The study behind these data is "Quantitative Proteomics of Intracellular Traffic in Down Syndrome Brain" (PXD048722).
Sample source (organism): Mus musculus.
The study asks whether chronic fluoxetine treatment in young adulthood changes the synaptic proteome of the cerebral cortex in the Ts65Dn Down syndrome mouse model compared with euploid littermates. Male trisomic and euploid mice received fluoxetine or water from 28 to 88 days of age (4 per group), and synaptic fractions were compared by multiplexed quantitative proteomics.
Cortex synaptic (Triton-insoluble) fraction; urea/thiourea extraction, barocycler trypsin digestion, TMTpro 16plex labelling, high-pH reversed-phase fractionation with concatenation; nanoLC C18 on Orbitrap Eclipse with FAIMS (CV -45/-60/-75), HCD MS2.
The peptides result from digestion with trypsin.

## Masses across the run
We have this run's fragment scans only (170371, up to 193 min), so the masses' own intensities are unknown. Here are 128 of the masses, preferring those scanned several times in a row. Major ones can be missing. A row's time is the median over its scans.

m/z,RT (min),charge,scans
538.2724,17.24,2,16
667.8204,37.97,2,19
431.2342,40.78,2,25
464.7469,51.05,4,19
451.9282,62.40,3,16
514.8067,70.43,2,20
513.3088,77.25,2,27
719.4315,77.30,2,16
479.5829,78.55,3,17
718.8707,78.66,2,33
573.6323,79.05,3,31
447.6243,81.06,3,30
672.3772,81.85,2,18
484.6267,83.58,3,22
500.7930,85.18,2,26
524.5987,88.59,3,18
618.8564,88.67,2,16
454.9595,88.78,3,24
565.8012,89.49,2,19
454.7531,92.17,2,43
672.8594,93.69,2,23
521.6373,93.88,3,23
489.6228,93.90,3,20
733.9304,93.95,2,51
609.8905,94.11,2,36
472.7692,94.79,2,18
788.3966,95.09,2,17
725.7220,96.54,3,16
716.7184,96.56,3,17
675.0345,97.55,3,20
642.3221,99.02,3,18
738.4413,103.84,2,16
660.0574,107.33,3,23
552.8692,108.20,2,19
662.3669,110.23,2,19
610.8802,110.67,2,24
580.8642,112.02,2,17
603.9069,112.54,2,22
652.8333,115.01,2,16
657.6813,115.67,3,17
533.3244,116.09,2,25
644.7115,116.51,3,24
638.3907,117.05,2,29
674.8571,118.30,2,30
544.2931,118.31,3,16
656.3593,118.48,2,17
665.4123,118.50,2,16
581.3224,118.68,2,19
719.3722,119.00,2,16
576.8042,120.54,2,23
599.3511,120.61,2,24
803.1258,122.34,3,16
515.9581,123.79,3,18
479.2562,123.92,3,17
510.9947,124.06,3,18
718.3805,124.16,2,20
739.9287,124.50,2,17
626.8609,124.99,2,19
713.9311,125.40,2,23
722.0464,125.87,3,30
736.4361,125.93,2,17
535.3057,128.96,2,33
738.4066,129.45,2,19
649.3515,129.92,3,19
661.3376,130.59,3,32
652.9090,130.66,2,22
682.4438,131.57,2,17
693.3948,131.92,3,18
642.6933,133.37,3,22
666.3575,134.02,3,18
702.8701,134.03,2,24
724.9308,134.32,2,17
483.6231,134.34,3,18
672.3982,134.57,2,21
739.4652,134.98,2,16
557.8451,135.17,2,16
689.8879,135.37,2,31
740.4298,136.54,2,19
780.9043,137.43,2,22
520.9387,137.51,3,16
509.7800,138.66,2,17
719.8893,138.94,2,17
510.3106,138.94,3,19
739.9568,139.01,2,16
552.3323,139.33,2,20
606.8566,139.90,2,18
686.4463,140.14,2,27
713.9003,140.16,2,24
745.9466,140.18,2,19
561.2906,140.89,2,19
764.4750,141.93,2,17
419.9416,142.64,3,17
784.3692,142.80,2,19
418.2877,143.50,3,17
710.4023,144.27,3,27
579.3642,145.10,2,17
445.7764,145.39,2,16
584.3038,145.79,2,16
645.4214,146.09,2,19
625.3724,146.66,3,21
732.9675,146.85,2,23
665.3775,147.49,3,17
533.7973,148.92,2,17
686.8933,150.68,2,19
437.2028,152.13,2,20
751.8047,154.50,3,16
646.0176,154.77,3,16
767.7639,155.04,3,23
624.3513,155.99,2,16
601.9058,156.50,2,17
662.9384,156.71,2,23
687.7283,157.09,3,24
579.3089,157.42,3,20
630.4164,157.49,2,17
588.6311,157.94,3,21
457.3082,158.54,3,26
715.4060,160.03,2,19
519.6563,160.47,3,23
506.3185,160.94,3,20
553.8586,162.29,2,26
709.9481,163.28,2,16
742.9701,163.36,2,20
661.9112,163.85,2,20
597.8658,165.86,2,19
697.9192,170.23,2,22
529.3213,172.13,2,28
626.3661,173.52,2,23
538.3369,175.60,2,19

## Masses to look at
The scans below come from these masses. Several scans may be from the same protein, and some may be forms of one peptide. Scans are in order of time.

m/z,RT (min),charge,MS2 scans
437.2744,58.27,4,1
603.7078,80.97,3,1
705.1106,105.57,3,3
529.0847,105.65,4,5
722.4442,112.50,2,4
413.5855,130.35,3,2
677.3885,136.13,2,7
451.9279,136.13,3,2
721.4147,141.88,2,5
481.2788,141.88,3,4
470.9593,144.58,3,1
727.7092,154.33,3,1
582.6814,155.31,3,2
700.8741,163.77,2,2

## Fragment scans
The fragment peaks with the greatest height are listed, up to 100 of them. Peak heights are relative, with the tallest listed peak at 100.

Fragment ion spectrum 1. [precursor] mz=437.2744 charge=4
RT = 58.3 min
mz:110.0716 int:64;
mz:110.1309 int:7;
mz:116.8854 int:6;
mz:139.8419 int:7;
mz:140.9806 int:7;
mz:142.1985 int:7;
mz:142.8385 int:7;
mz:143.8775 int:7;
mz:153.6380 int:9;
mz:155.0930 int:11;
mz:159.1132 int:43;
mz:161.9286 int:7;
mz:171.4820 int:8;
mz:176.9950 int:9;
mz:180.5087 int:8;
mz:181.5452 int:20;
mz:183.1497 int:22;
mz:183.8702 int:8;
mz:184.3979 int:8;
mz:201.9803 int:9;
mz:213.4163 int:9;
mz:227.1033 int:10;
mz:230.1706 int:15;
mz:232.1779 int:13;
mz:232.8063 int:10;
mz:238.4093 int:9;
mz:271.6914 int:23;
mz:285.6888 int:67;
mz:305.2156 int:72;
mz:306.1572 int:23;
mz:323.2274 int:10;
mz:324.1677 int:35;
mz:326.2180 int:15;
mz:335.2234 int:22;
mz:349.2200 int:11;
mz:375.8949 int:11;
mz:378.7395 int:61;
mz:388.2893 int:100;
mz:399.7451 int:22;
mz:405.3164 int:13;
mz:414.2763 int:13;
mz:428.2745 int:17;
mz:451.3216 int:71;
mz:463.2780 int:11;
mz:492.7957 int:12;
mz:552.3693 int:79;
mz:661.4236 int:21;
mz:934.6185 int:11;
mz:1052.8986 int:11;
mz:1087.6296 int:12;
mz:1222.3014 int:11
Annotated peaks: 451.32 y1 +K(+304.21), 552.37 y2 +T, 324.17 b3 +SVH, 378.74 b4++ +K(+304.21), 428.27 b5++ +V, 492.80 b6++ +E, 306.16 b3-H2O, 159.11 a2, 661.42 int K(+304.21)VE, 110.07 immonium H, 305.22 cleaved tag
Best hit: SVHK(+304.21)VEPITK(+304.21)
Confidence: 99%
Competing matches: none
Source protein: Proteasome subunit alpha type-2 (Psma2, P49722)

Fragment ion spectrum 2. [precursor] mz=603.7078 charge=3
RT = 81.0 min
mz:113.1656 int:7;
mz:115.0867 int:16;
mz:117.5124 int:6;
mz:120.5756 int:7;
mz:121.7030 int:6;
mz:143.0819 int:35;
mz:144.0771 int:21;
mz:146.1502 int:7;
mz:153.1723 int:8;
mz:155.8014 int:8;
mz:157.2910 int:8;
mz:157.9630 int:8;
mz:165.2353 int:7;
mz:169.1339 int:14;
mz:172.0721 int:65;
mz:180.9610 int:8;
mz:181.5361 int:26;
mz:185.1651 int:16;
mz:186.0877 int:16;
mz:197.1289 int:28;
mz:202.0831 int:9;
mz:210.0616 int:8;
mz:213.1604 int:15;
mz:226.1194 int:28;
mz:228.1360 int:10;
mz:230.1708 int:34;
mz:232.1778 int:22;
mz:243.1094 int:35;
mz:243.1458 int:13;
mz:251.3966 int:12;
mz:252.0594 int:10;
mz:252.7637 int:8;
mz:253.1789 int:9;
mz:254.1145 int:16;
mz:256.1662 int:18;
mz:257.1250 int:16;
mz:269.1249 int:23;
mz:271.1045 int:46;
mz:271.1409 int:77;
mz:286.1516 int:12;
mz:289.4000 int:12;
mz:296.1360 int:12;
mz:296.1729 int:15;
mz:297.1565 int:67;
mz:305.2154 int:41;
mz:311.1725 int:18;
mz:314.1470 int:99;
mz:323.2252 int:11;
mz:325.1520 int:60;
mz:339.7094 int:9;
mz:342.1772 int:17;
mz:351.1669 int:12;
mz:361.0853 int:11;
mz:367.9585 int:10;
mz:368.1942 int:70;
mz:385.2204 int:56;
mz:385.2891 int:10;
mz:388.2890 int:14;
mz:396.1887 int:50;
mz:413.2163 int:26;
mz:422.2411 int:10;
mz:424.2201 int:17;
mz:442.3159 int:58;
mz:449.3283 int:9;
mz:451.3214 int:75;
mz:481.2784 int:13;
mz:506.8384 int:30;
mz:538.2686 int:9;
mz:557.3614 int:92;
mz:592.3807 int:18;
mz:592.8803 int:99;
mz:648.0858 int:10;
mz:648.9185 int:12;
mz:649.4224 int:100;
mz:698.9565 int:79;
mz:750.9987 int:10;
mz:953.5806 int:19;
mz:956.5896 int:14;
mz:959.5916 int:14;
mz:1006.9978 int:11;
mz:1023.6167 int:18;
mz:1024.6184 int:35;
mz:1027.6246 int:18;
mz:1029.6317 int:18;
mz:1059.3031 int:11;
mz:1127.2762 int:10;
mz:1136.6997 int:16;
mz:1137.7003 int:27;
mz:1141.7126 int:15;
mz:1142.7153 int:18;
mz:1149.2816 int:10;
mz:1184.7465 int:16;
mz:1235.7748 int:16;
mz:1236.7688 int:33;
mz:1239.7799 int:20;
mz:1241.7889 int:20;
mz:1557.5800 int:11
Annotated peaks: 451.32 y1 +K(+304.21), 442.32 y2++ +K(+304.21), 506.84 y3++ +E, 557.36 y4++ +T, 1184.75 y5 +A, 592.88 y5++, 649.42 y6++ +L, 698.96 y7++ +V, 143.08 b2 +AA, 257.13 b3 +N, 314.15 b4 +G, 413.22 b5 +V, 296.14 b4-H2O, 396.19 b5-NH3, 115.09 a2, 286.15 a4, 385.22 a5, 243.11 int ANG, 256.17 int GVV, 271.14 int NGV, 342.18 int ANGV, 305.22 cleaved tag
Best hit: AANGVVLATEK(+304.21)K(+304.21)
Confidence: 99%
Competing matches: none
Source protein: Proteasome subunit alpha type-2 (Psma2, P49722)

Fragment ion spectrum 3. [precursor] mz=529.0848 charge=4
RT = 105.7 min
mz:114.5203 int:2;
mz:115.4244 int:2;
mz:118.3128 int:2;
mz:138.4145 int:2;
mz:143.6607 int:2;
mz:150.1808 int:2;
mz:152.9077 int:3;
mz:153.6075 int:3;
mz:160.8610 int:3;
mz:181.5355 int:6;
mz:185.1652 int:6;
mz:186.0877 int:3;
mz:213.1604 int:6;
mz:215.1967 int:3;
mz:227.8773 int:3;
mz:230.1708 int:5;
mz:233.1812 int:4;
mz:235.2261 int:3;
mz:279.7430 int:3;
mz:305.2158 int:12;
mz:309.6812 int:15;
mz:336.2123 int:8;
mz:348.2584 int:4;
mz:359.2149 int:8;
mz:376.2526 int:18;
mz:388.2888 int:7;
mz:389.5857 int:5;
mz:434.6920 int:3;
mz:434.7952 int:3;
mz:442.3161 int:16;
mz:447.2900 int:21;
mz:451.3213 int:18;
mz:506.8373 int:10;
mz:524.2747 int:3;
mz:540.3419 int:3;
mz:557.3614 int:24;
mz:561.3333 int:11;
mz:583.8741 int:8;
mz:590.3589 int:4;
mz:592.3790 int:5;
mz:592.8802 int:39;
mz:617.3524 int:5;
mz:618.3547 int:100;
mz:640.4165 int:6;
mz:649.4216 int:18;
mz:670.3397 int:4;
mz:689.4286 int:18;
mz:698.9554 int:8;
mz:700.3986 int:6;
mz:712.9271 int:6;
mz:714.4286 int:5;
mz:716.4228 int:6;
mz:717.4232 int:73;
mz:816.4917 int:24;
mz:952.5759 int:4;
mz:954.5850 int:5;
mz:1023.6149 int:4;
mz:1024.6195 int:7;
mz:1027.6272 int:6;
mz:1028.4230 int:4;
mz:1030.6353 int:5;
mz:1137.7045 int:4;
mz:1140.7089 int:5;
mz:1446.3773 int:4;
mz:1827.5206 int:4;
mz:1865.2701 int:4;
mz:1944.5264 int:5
Compared with scan 2, the neutral mass is about 304.21 Da heavier. Shared peaks include that scan's y1, y2++, y3++, y4++, y5++, y6++ and y7++. Shifted by that mass: scan 2's b2 to 447.29, b3 to 561.33, b4 to 618.35, b5 to 717.42.
Annotated peaks: 451.32 y1 +K(+304.21), 442.32 y2++ +K(+304.21), 506.84 y3++ +E, 557.36 y4++ +T, 592.88 y5++ +A, 649.42 y6++ +L, 698.96 y7++ +V, 376.25 b1 +(+304.21)-A, 447.29 b2 +A, 561.33 b3 +N, 618.35 b4 +G, 717.42 b5 +V, 816.49 b6 +V, 583.87 y5-H2O++, 640.42 y6-H2O++, 700.40 b5-NH3, 348.26 a1, 590.36 a4, 689.43 a5, 185.17 int VL-CO, 186.09 int AN, 213.16 int VL, 305.22 cleaved tag
Best hit: (+304.21)-AANGVVLATEK(+304.21)K(+304.21)
Confidence: 99%
Competing matches: none
Source protein: Proteasome subunit alpha type-2 (Psma2, P49722)

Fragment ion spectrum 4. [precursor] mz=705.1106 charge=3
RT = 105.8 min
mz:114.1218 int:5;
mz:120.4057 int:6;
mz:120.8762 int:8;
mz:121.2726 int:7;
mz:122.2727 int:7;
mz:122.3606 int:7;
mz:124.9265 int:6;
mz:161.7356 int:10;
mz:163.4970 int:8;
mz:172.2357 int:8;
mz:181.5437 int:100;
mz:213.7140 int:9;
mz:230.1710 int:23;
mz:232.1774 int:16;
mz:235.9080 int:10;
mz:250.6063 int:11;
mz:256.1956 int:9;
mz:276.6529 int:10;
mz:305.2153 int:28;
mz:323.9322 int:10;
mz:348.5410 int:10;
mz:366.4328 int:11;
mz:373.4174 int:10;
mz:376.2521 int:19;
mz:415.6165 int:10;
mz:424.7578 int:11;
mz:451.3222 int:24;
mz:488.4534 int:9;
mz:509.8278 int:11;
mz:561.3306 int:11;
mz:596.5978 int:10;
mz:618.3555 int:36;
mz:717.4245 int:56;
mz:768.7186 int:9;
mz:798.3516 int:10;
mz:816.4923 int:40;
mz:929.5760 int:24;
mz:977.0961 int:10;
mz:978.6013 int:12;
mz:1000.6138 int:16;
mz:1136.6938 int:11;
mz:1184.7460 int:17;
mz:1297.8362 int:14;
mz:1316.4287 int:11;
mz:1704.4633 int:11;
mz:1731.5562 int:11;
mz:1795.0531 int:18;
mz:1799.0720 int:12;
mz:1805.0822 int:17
The same neutral mass as scan 3, in a different charge state and at about the same time. The peaks in common include scan 3's b1, b3, b4, b5, b6 and y1.
Annotated peaks: 451.32 y1 +K(+304.21), 1184.75 y5, 1297.84 y6 +L, 376.25 b1 +(+304.21)-A, 561.33 b3 +AN, 618.36 b4 +G, 717.42 b5 +V, 816.49 b6 +V, 929.58 b7 +L, 1000.61 b8 +A, 305.22 cleaved tag
Best hit: (+304.21)-AANGVVLATEK(+304.21)K(+304.21)
Confidence: 99%
Competing matches: none
Source protein: Proteasome subunit alpha type-2 (Psma2, P49722)

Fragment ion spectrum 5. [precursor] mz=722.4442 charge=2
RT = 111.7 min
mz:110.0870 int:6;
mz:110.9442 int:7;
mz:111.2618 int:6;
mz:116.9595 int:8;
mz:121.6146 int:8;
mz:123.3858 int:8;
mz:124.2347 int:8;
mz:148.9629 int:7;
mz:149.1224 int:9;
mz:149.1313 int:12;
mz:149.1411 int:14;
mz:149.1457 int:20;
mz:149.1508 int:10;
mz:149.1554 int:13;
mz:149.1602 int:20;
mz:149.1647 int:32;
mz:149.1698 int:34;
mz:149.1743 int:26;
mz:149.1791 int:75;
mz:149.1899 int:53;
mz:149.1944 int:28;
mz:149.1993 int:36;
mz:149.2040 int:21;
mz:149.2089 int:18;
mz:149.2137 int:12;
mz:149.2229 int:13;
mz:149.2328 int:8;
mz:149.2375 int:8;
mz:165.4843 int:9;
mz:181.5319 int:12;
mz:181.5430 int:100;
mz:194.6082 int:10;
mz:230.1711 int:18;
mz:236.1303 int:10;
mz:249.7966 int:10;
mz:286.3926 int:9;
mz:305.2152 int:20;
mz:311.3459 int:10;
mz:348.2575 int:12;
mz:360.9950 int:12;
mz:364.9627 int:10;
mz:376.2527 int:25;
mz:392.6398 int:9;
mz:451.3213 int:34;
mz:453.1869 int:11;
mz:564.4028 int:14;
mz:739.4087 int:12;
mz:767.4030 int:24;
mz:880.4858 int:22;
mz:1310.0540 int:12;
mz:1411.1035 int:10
Annotated peaks: 451.32 y1 +K(+304.21), 564.40 y2 +I, 376.25 b1 +(+304.21)-A, 767.40 b4 +YNN, 880.49 b5 +L, 348.26 a1, 739.41 a4, 305.22 cleaved tag
Best hit: (+304.21)-AYNNLIK(+304.21)
Confidence: 90%
Competing matches: none
Source protein: Carnitine O-acetyltransferase (Crat, P47934)

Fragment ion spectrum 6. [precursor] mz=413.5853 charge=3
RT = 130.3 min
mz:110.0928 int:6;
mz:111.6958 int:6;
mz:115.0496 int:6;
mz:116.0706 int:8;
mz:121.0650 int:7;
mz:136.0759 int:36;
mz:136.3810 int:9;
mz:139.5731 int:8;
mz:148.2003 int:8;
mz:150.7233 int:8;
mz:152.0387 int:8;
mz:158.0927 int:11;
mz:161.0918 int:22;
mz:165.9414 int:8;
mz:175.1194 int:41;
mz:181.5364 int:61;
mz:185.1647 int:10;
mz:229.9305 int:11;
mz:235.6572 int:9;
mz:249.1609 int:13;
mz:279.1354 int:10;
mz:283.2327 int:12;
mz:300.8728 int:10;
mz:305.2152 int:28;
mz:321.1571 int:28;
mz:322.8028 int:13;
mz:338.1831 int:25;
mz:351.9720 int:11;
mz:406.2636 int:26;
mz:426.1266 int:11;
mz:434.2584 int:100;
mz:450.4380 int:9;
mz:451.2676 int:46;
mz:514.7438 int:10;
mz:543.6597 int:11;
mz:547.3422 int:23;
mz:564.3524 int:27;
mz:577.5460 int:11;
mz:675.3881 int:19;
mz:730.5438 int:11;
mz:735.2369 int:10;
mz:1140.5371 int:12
Annotated peaks: 175.12 y1 +R, 338.18 y2 +Y, 451.27 y3 +L, 564.35 y4 +I, 434.26 b1 +(+304.21)-E, 547.34 b2 +L, 158.09 y1-NH3, 321.16 y2-NH3, 406.26 a1, 136.08 immonium Y, 305.22 cleaved tag
Best hit: (+304.21)-ELQILYR
Confidence: 99%
Competing matches: none
Source protein: Kv channel-interacting protein 4 (Kcnip4, Q6PHZ8)

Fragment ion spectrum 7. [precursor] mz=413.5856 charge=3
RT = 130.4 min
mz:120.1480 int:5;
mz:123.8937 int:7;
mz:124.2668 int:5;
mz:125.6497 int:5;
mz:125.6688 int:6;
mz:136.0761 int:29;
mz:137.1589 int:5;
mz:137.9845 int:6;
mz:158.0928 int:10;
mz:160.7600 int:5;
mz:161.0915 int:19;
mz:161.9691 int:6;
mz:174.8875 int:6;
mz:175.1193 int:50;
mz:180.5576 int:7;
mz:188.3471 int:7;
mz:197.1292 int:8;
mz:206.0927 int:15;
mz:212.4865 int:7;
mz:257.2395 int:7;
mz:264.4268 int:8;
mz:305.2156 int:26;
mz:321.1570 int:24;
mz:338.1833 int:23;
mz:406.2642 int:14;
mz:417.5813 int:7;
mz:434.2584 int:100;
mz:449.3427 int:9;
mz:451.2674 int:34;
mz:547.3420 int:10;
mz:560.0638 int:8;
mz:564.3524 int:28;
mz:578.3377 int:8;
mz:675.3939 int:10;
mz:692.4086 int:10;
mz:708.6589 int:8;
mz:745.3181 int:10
The same precursor as scan 6 and at about the same time. Shared peaks include that scan's b1, b2, y1, y2, y3 and y4.
Annotated peaks: 175.12 y1 +R, 338.18 y2 +Y, 451.27 y3 +L, 564.35 y4 +I, 692.41 y5 +Q, 434.26 b1 +(+304.21)-E, 547.34 b2 +L, 158.09 y1-NH3, 321.16 y2-NH3, 406.26 a1, 136.08 immonium Y, 305.22 cleaved tag
Best hit: (+304.21)-ELQILYR
Confidence: 99%
Competing matches: none
Source protein: Kv channel-interacting protein 4 (Kcnip4, Q6PHZ8)

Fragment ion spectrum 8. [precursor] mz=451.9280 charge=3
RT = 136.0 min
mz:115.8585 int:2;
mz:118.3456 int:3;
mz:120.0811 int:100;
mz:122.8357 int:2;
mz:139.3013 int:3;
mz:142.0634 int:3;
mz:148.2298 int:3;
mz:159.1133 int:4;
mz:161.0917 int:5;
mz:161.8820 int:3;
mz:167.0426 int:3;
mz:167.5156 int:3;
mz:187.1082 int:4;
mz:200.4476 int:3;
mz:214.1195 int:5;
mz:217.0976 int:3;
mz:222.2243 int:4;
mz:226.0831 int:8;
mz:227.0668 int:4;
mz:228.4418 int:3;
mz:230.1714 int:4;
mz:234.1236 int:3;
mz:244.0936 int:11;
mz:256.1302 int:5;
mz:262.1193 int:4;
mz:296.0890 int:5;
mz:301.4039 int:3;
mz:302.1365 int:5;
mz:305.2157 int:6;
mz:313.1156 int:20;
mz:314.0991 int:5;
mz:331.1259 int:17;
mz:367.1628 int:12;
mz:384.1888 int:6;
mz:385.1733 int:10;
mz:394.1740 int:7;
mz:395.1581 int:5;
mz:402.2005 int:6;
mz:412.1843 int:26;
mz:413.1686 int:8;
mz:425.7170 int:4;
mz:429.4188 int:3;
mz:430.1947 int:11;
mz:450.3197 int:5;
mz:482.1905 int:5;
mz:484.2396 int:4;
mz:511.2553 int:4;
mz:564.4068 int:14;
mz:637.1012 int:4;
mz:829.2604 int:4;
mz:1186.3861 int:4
Annotated peaks: 564.41 y2 +LK(+304.21), 244.09 b2 +QD, 331.13 b3 +S, 430.19 b4 +V, 226.08 b2-H2O, 227.07 b2-NH3, 313.12 b3-H2O, 314.10 b3-NH3, 412.18 b4-H2O, 413.17 b4-NH3, 511.26 b5-H2O, 402.20 a4, 159.11 int SV-CO, 187.11 int SV, 214.12 int VN, 234.12 int NF-CO, 262.12 int NF, 302.14 int DSV, 120.08 immonium F, 305.22 cleaved tag
Best hit: QDSVVNFLK(+304.21)
Confidence: 98%
Competing matches: none
Source protein: Carnitine O-acetyltransferase (Crat, P47934)

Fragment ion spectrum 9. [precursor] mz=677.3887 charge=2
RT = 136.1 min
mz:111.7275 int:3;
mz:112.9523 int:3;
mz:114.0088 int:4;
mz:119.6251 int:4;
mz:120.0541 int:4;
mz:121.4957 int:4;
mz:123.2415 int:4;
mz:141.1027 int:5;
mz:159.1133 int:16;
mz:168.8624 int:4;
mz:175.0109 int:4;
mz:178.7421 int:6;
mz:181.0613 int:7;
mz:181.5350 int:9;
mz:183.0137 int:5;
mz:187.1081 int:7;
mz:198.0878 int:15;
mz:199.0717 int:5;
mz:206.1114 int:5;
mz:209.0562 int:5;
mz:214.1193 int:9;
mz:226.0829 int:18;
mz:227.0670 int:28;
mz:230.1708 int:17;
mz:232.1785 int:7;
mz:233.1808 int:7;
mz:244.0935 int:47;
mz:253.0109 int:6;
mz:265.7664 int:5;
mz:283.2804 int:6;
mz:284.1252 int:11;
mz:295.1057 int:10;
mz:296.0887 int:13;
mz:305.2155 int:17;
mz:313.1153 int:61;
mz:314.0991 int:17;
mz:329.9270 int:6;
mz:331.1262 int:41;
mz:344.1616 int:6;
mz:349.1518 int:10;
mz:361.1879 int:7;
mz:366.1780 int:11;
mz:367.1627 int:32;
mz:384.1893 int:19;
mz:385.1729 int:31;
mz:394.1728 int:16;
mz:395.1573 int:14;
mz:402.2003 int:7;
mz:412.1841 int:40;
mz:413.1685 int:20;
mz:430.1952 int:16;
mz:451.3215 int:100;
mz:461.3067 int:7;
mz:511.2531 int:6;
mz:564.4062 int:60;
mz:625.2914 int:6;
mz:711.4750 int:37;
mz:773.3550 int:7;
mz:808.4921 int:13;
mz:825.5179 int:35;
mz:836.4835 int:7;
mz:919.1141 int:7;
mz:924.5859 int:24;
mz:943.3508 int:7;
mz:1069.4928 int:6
The same neutral mass as scan 8, at another charge and at about the same time. Recurring here: that scan's b2, b3, b4 and y2.
Annotated peaks: 451.32 y1 +K(+304.21), 564.41 y2 +L, 711.48 y3 +F, 825.52 y4 +N, 924.59 y5 +V, 244.09 b2 +QD, 331.13 b3 +S, 430.20 b4 +V, 808.49 y4-NH3, 226.08 b2-H2O, 227.07 b2-NH3, 313.12 b3-H2O, 314.10 b3-NH3, 412.18 b4-H2O, 413.17 b4-NH3, 511.25 b5-H2O, 625.29 b6-H2O, 773.36 b7-NH3, 402.20 a4, 159.11 int SV-CO, 187.11 int SV, 214.12 int VN, 361.19 int VNF, 305.22 cleaved tag
Best hit: QDSVVNFLK(+304.21)
Confidence: 99%
Competing matches: none
Source protein: Carnitine O-acetyltransferase (Crat, P47934)

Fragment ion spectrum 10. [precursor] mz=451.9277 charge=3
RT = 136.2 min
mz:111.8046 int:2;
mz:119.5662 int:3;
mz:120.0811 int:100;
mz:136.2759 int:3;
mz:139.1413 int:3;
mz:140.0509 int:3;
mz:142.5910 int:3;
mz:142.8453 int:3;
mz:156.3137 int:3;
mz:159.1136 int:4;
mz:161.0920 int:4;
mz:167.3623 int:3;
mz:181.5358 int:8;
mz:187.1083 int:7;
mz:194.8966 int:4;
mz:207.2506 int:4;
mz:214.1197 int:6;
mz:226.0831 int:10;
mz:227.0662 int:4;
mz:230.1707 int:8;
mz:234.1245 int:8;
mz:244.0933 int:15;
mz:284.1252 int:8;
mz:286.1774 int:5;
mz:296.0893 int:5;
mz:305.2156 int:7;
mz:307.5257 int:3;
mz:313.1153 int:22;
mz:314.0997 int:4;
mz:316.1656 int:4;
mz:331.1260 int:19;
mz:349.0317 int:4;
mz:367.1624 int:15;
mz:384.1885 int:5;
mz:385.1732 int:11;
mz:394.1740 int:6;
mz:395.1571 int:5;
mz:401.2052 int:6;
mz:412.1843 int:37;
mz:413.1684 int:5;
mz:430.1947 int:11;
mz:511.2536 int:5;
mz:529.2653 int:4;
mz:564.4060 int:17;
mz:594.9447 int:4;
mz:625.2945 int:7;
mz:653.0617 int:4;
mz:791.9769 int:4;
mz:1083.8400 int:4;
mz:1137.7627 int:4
The same precursor as scan 8 and at about the same time. Shared peaks include scan 8's b2, b3, b4 and y2.
Annotated peaks: 564.41 y2 +LK(+304.21), 244.09 b2 +QD, 331.13 b3 +S, 430.19 b4 +V, 529.27 b5 +V, 226.08 b2-H2O, 227.07 b2-NH3, 313.12 b3-H2O, 314.10 b3-NH3, 412.18 b4-H2O, 413.17 b4-NH3, 511.25 b5-H2O, 625.29 b6-H2O, 159.11 int SV-CO, 187.11 int SV, 214.12 int VN, 286.18 int SVV, 401.21 int DSVV, 120.08 immonium F, 305.22 cleaved tag
Best hit: QDSVVNFLK(+304.21)
Confidence: 99%
Competing matches: none
Source protein: Carnitine O-acetyltransferase (Crat, P47934)

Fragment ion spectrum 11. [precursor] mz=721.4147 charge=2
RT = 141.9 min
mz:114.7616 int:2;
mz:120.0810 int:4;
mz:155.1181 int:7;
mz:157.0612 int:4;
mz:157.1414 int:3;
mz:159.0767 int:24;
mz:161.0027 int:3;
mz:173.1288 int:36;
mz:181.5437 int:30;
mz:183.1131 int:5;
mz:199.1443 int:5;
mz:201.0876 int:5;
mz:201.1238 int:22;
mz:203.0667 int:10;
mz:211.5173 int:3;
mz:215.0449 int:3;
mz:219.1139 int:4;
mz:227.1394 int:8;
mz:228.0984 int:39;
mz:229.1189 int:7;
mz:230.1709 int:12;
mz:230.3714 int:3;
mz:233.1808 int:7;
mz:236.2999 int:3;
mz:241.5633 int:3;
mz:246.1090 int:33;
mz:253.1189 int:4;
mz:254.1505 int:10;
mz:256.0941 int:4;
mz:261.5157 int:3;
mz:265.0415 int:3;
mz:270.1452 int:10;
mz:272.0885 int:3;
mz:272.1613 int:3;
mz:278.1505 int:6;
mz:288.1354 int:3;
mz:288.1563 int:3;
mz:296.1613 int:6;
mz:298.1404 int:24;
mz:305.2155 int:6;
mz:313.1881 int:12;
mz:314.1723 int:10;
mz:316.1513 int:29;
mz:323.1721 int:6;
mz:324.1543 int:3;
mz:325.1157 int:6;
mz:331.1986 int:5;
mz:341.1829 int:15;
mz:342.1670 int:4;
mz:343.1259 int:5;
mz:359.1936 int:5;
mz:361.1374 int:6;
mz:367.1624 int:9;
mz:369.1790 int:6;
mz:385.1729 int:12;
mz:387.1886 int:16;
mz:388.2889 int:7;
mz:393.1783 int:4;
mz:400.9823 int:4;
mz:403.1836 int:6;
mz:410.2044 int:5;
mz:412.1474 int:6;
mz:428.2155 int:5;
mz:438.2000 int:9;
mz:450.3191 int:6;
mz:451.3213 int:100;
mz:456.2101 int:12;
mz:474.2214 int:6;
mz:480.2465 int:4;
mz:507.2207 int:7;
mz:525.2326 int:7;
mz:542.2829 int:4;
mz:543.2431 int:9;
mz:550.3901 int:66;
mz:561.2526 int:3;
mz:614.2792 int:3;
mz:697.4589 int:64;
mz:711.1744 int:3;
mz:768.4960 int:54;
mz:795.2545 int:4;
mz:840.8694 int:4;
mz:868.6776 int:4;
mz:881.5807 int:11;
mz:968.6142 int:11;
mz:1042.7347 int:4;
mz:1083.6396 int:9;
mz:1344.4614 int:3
Annotated peaks: 451.32 y1 +K(+304.21), 550.39 y2 +V, 697.46 y3 +F, 768.50 y4 +A, 881.58 y5 +L, 968.61 y6 +S, 1083.64 y7 +D, 159.08 b2 +SA, 246.11 b3 +S, 359.19 b4 +I, 474.22 b5 +D, 561.25 b6 +S, 228.10 b3-H2O, 341.18 b4-H2O, 456.21 b5-H2O, 543.24 b6-H2O, 331.20 a4, 173.13 int SI-CO, 183.11 int SI-H2O, 201.12 int SI, 203.07 int DS, 219.11 int AF, 229.12 int ID, 254.15 int ASI-H2O, 272.16 int ASI, 298.14 int SID-H2O, 316.15 int SID, 387.19 int ASID, 403.18 int SIDS, 120.08 immonium F, 305.22 cleaved tag
Best hit: SASIDSLAFVK(+304.21)
Confidence: 99%
Competing matches: none
Source protein: Carnitine O-acetyltransferase (Crat, P47934)

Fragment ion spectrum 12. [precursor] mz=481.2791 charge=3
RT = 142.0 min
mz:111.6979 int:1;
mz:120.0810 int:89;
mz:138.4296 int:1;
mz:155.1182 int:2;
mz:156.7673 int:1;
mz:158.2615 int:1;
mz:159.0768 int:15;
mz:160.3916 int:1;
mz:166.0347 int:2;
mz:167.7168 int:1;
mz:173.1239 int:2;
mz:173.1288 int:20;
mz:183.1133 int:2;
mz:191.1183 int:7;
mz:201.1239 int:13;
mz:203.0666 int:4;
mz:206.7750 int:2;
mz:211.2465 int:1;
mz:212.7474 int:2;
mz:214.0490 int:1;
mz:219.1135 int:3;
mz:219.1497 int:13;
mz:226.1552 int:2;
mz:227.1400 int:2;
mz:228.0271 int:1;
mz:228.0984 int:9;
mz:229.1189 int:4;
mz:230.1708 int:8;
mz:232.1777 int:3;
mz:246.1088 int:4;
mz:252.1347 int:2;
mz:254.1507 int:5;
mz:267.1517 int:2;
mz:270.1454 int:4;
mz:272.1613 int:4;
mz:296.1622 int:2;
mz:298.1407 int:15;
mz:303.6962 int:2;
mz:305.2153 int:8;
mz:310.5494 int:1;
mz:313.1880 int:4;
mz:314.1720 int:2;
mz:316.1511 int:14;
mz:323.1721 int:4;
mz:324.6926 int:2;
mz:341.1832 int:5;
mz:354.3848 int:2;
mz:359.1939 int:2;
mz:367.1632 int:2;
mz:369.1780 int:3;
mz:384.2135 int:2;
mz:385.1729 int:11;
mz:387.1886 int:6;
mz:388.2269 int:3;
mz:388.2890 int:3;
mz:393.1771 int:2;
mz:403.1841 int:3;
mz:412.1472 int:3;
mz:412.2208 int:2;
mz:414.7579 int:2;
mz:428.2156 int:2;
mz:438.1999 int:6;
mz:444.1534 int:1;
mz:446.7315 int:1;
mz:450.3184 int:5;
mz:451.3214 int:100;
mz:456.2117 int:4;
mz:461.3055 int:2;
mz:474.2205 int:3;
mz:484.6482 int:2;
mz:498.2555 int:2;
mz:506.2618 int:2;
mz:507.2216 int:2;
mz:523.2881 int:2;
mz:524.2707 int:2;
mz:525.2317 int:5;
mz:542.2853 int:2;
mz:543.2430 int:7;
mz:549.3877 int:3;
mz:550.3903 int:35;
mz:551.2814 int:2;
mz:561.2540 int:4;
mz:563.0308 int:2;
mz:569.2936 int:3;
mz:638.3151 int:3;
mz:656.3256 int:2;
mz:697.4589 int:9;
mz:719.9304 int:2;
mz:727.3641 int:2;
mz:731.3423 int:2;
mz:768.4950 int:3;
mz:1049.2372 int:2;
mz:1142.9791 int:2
The same neutral mass as scan 11, at another charge and at about the same time. Recurring here: scan 11's b3, b4, b5, b6, y1, y2, y3 and y4.
Annotated peaks: 451.32 y1 +K(+304.21), 550.39 y2 +V, 697.46 y3 +F, 768.50 y4 +A, 159.08 b2 +SA, 246.11 b3 +S, 359.19 b4 +I, 474.22 b5 +D, 561.25 b6 +S, 228.10 b3-H2O, 341.18 b4-H2O, 456.21 b5-H2O, 543.24 b6-H2O, 656.33 b7-H2O, 727.36 b8-H2O, 173.13 int SI-CO, 183.11 int SI-H2O, 191.12 int AF-CO, 201.12 int SI, 203.07 int DS, 219.11 int AF, 229.12 int ID, 254.15 int ASI-H2O, 272.16 int ASI, 298.14 int SID-H2O, 316.15 int SID, 387.19 int ASID, 403.18 int SIDS, 120.08 immonium F, 305.22 cleaved tag
Best hit: SASIDSLAFVK(+304.21)
Confidence: 99%
Competing matches: none
Source protein: Carnitine O-acetyltransferase (Crat, P47934)

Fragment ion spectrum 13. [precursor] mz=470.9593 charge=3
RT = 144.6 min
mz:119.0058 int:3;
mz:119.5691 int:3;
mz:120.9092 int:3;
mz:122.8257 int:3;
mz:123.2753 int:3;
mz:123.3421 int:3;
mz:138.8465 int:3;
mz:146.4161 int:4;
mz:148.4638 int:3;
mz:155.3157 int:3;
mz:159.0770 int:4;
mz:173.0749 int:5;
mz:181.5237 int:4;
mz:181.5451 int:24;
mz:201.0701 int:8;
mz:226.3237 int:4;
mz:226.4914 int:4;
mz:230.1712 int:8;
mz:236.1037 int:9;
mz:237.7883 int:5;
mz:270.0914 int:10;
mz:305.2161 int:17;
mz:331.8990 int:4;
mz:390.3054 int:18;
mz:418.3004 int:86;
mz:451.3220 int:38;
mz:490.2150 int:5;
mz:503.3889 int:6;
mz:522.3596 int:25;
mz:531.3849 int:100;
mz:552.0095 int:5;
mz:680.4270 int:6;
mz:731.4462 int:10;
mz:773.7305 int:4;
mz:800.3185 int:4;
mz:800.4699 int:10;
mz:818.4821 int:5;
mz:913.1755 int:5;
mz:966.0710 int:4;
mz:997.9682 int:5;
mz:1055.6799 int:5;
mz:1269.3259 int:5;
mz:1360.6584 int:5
Annotated peaks: 451.32 y1 +K(+304.21), 522.36 y2 +A, 680.43 y4 +SA, 418.30 b1 +(+304.21)-L, 531.38 b2 +L, 731.45 b4 +PC, 818.48 b5 +S, 800.47 b5-H2O, 390.31 a1, 503.39 a2, 159.08 int SA, 173.07 int PC-CO, 201.07 int PC, 305.22 cleaved tag
Best hit: (+304.21)-LLPCSAAK(+304.21)
Confidence: 99%
Competing matches: none
Source protein: Kv channel-interacting protein 4 (Kcnip4, Q6PHZ8)

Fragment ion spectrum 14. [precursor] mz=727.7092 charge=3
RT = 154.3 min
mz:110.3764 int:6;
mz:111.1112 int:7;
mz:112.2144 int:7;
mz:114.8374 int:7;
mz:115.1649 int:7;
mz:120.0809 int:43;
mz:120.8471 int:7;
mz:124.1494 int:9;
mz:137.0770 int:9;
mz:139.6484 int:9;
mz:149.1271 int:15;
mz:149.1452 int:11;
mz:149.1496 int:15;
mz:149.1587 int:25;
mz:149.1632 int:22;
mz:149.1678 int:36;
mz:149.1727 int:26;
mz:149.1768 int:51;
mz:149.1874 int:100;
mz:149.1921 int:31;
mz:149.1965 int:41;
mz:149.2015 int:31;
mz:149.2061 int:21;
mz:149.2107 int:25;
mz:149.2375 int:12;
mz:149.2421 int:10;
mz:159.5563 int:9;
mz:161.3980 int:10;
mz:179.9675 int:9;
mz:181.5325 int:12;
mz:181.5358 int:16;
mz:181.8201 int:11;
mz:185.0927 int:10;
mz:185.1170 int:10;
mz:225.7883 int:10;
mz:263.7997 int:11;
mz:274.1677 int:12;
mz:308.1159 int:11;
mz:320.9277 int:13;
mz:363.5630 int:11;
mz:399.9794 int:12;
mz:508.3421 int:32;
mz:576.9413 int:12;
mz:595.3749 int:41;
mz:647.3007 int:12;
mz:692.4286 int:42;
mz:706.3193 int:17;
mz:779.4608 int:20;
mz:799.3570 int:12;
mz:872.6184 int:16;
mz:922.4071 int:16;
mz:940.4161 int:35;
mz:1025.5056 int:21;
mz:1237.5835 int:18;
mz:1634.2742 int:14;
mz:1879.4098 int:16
Annotated peaks: 508.34 y2 +GK(+304.21), 595.37 y3 +S, 692.43 y4 +P, 779.46 y5 +S, 706.32 b6, 940.42 b8 +FS, 922.41 b8-H2O, 1237.58 b11-H2O, 120.08 immonium F
Best hit: (+42.01)-AERGYSFSLTTFSPSGK(+304.21)
Confidence: 90%
Competing matches: none
Source protein: Proteasome subunit alpha type-2 (Psma2, P49722)

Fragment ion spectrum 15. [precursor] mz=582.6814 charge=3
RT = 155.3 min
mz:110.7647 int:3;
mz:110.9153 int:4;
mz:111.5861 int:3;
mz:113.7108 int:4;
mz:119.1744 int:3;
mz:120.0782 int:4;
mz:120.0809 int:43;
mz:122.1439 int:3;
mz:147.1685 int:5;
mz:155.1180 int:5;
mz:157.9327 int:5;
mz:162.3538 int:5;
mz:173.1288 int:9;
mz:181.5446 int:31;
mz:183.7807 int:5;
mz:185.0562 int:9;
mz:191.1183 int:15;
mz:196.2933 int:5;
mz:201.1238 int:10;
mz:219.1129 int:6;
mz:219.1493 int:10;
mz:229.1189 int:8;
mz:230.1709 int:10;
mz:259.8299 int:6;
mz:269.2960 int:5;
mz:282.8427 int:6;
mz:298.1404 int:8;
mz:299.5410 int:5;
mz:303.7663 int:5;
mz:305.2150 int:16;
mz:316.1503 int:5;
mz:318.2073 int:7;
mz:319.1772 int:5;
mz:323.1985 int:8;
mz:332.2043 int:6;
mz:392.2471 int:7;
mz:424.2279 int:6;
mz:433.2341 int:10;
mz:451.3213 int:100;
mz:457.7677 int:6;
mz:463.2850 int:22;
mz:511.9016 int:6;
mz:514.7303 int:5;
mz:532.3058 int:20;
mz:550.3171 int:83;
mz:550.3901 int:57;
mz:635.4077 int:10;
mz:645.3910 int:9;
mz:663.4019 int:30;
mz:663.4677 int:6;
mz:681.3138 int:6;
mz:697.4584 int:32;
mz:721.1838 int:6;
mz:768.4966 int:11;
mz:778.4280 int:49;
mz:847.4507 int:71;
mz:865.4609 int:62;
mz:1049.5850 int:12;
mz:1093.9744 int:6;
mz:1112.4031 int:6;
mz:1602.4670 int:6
Compared with scan 12, the neutral mass is about 304.21 Da heavier. Shared peaks include scan 12's y1, y2, y3 and y4. Shifted by that mass: that scan's b2 to 463.29, b3 to 550.32, b4 to 663.40, b5 to 778.43, b6 to 865.46.
Annotated peaks: 451.32 y1 +K(+304.21), 550.39 y2 +V, 697.46 y3 +F, 768.50 y4 +A, 392.25 b1 +(+304.21)-S, 463.29 b2 +A, 550.32 b3 +S, 663.40 b4 +I, 778.43 b5 +D, 865.46 b6 +S, 1049.59 b8 +LA, 532.31 b3-H2O, 645.39 b4-H2O, 847.45 b6-H2O, 635.41 a4, 173.13 int SI-CO, 191.12 int AF-CO, 201.12 int SI, 219.11 int AF, 229.12 int ID, 298.14 int SID-H2O, 316.15 int SID, 120.08 immonium F, 305.22 cleaved tag
Best hit: (+304.21)-SASIDSLAFVK(+304.21)
Confidence: 99%
Competing matches: none
Source protein: Carnitine O-acetyltransferase (Crat, P47934)

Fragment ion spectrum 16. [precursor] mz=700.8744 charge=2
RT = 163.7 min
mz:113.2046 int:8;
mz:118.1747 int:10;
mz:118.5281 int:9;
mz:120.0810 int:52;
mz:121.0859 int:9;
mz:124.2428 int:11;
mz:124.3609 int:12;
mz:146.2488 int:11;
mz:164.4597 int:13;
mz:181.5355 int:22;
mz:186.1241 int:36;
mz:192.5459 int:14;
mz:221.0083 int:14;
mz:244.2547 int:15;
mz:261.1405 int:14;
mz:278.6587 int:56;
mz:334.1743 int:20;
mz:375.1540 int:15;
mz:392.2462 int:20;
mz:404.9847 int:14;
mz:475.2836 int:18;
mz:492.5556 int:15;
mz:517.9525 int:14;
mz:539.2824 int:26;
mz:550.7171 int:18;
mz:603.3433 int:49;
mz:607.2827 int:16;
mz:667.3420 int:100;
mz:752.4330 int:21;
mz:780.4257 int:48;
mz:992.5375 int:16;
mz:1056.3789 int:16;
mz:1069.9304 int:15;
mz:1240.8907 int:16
Annotated peaks: 392.25 b1 +(+304.21)-S, 539.28 b2 +M(+15.99), 667.34 b3 +Q, 780.43 b4 +L, 475.28 b2-CH4SO, 603.34 b3-CH4SO, 992.54 b6-CH4SO, 752.43 a4, 120.08 immonium F, 121.09 immonium F iso1
Best hit: (+304.21)-SM(+15.99)QLFENVI
Confidence: 98%
Competing matches: none
Source protein: Kv channel-interacting protein 4 (Kcnip4, Q6PHZ8) (or a close relative)

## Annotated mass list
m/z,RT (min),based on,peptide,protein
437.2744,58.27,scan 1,SVHK(+304.21)VEPITK(+304.21),Psma2
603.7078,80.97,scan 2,AANGVVLATEK(+304.21)K(+304.21),Psma2
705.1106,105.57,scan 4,(+304.21)-AANGVVLATEK(+304.21)K(+304.21),Psma2
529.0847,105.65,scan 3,(+304.21)-AANGVVLATEK(+304.21)K(+304.21),Psma2
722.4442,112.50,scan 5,(+304.21)-AYNNLIK(+304.21),Crat
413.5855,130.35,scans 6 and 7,(+304.21)-ELQILYR,Kcnip4
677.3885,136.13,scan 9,QDSVVNFLK(+304.21),Crat
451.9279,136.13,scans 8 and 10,QDSVVNFLK(+304.21),Crat
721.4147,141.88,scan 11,SASIDSLAFVK(+304.21),Crat
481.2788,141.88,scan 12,SASIDSLAFVK(+304.21),Crat
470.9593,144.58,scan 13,(+304.21)-LLPCSAAK(+304.21),Kcnip4
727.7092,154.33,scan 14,(+42.01)-AERGYSFSLTTFSPSGK(+304.21),Psma2
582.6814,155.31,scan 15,(+304.21)-SASIDSLAFVK(+304.21),Crat
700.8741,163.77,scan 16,(+304.21)-SM(+15.99)QLFENVI,Kcnip4 (or a close relative)

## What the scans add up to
- Scans 1, 2, 3, 4 and 14: 3 peptides of Proteasome subunit alpha type-2 (Psma2, P49722). These scans cover residues 2-18, 40-51 and 61-70 of its 234 residues.
- Scans 5, 8, 9, 10, 11, 12 and 15: 3 peptides of Carnitine O-acetyltransferase (Crat, P47934). These scans cover residues 187-195, 262-268 and 470-480 of its 626 residues.
- Scans 6, 7, 13 and 16: 3 peptides of Kv channel-interacting protein 4 (Kcnip4, Q6PHZ8). These scans cover residues 40-47, 86-92 and 242-250 of its 250 residues. 1 of the peptides could also come from a close relative.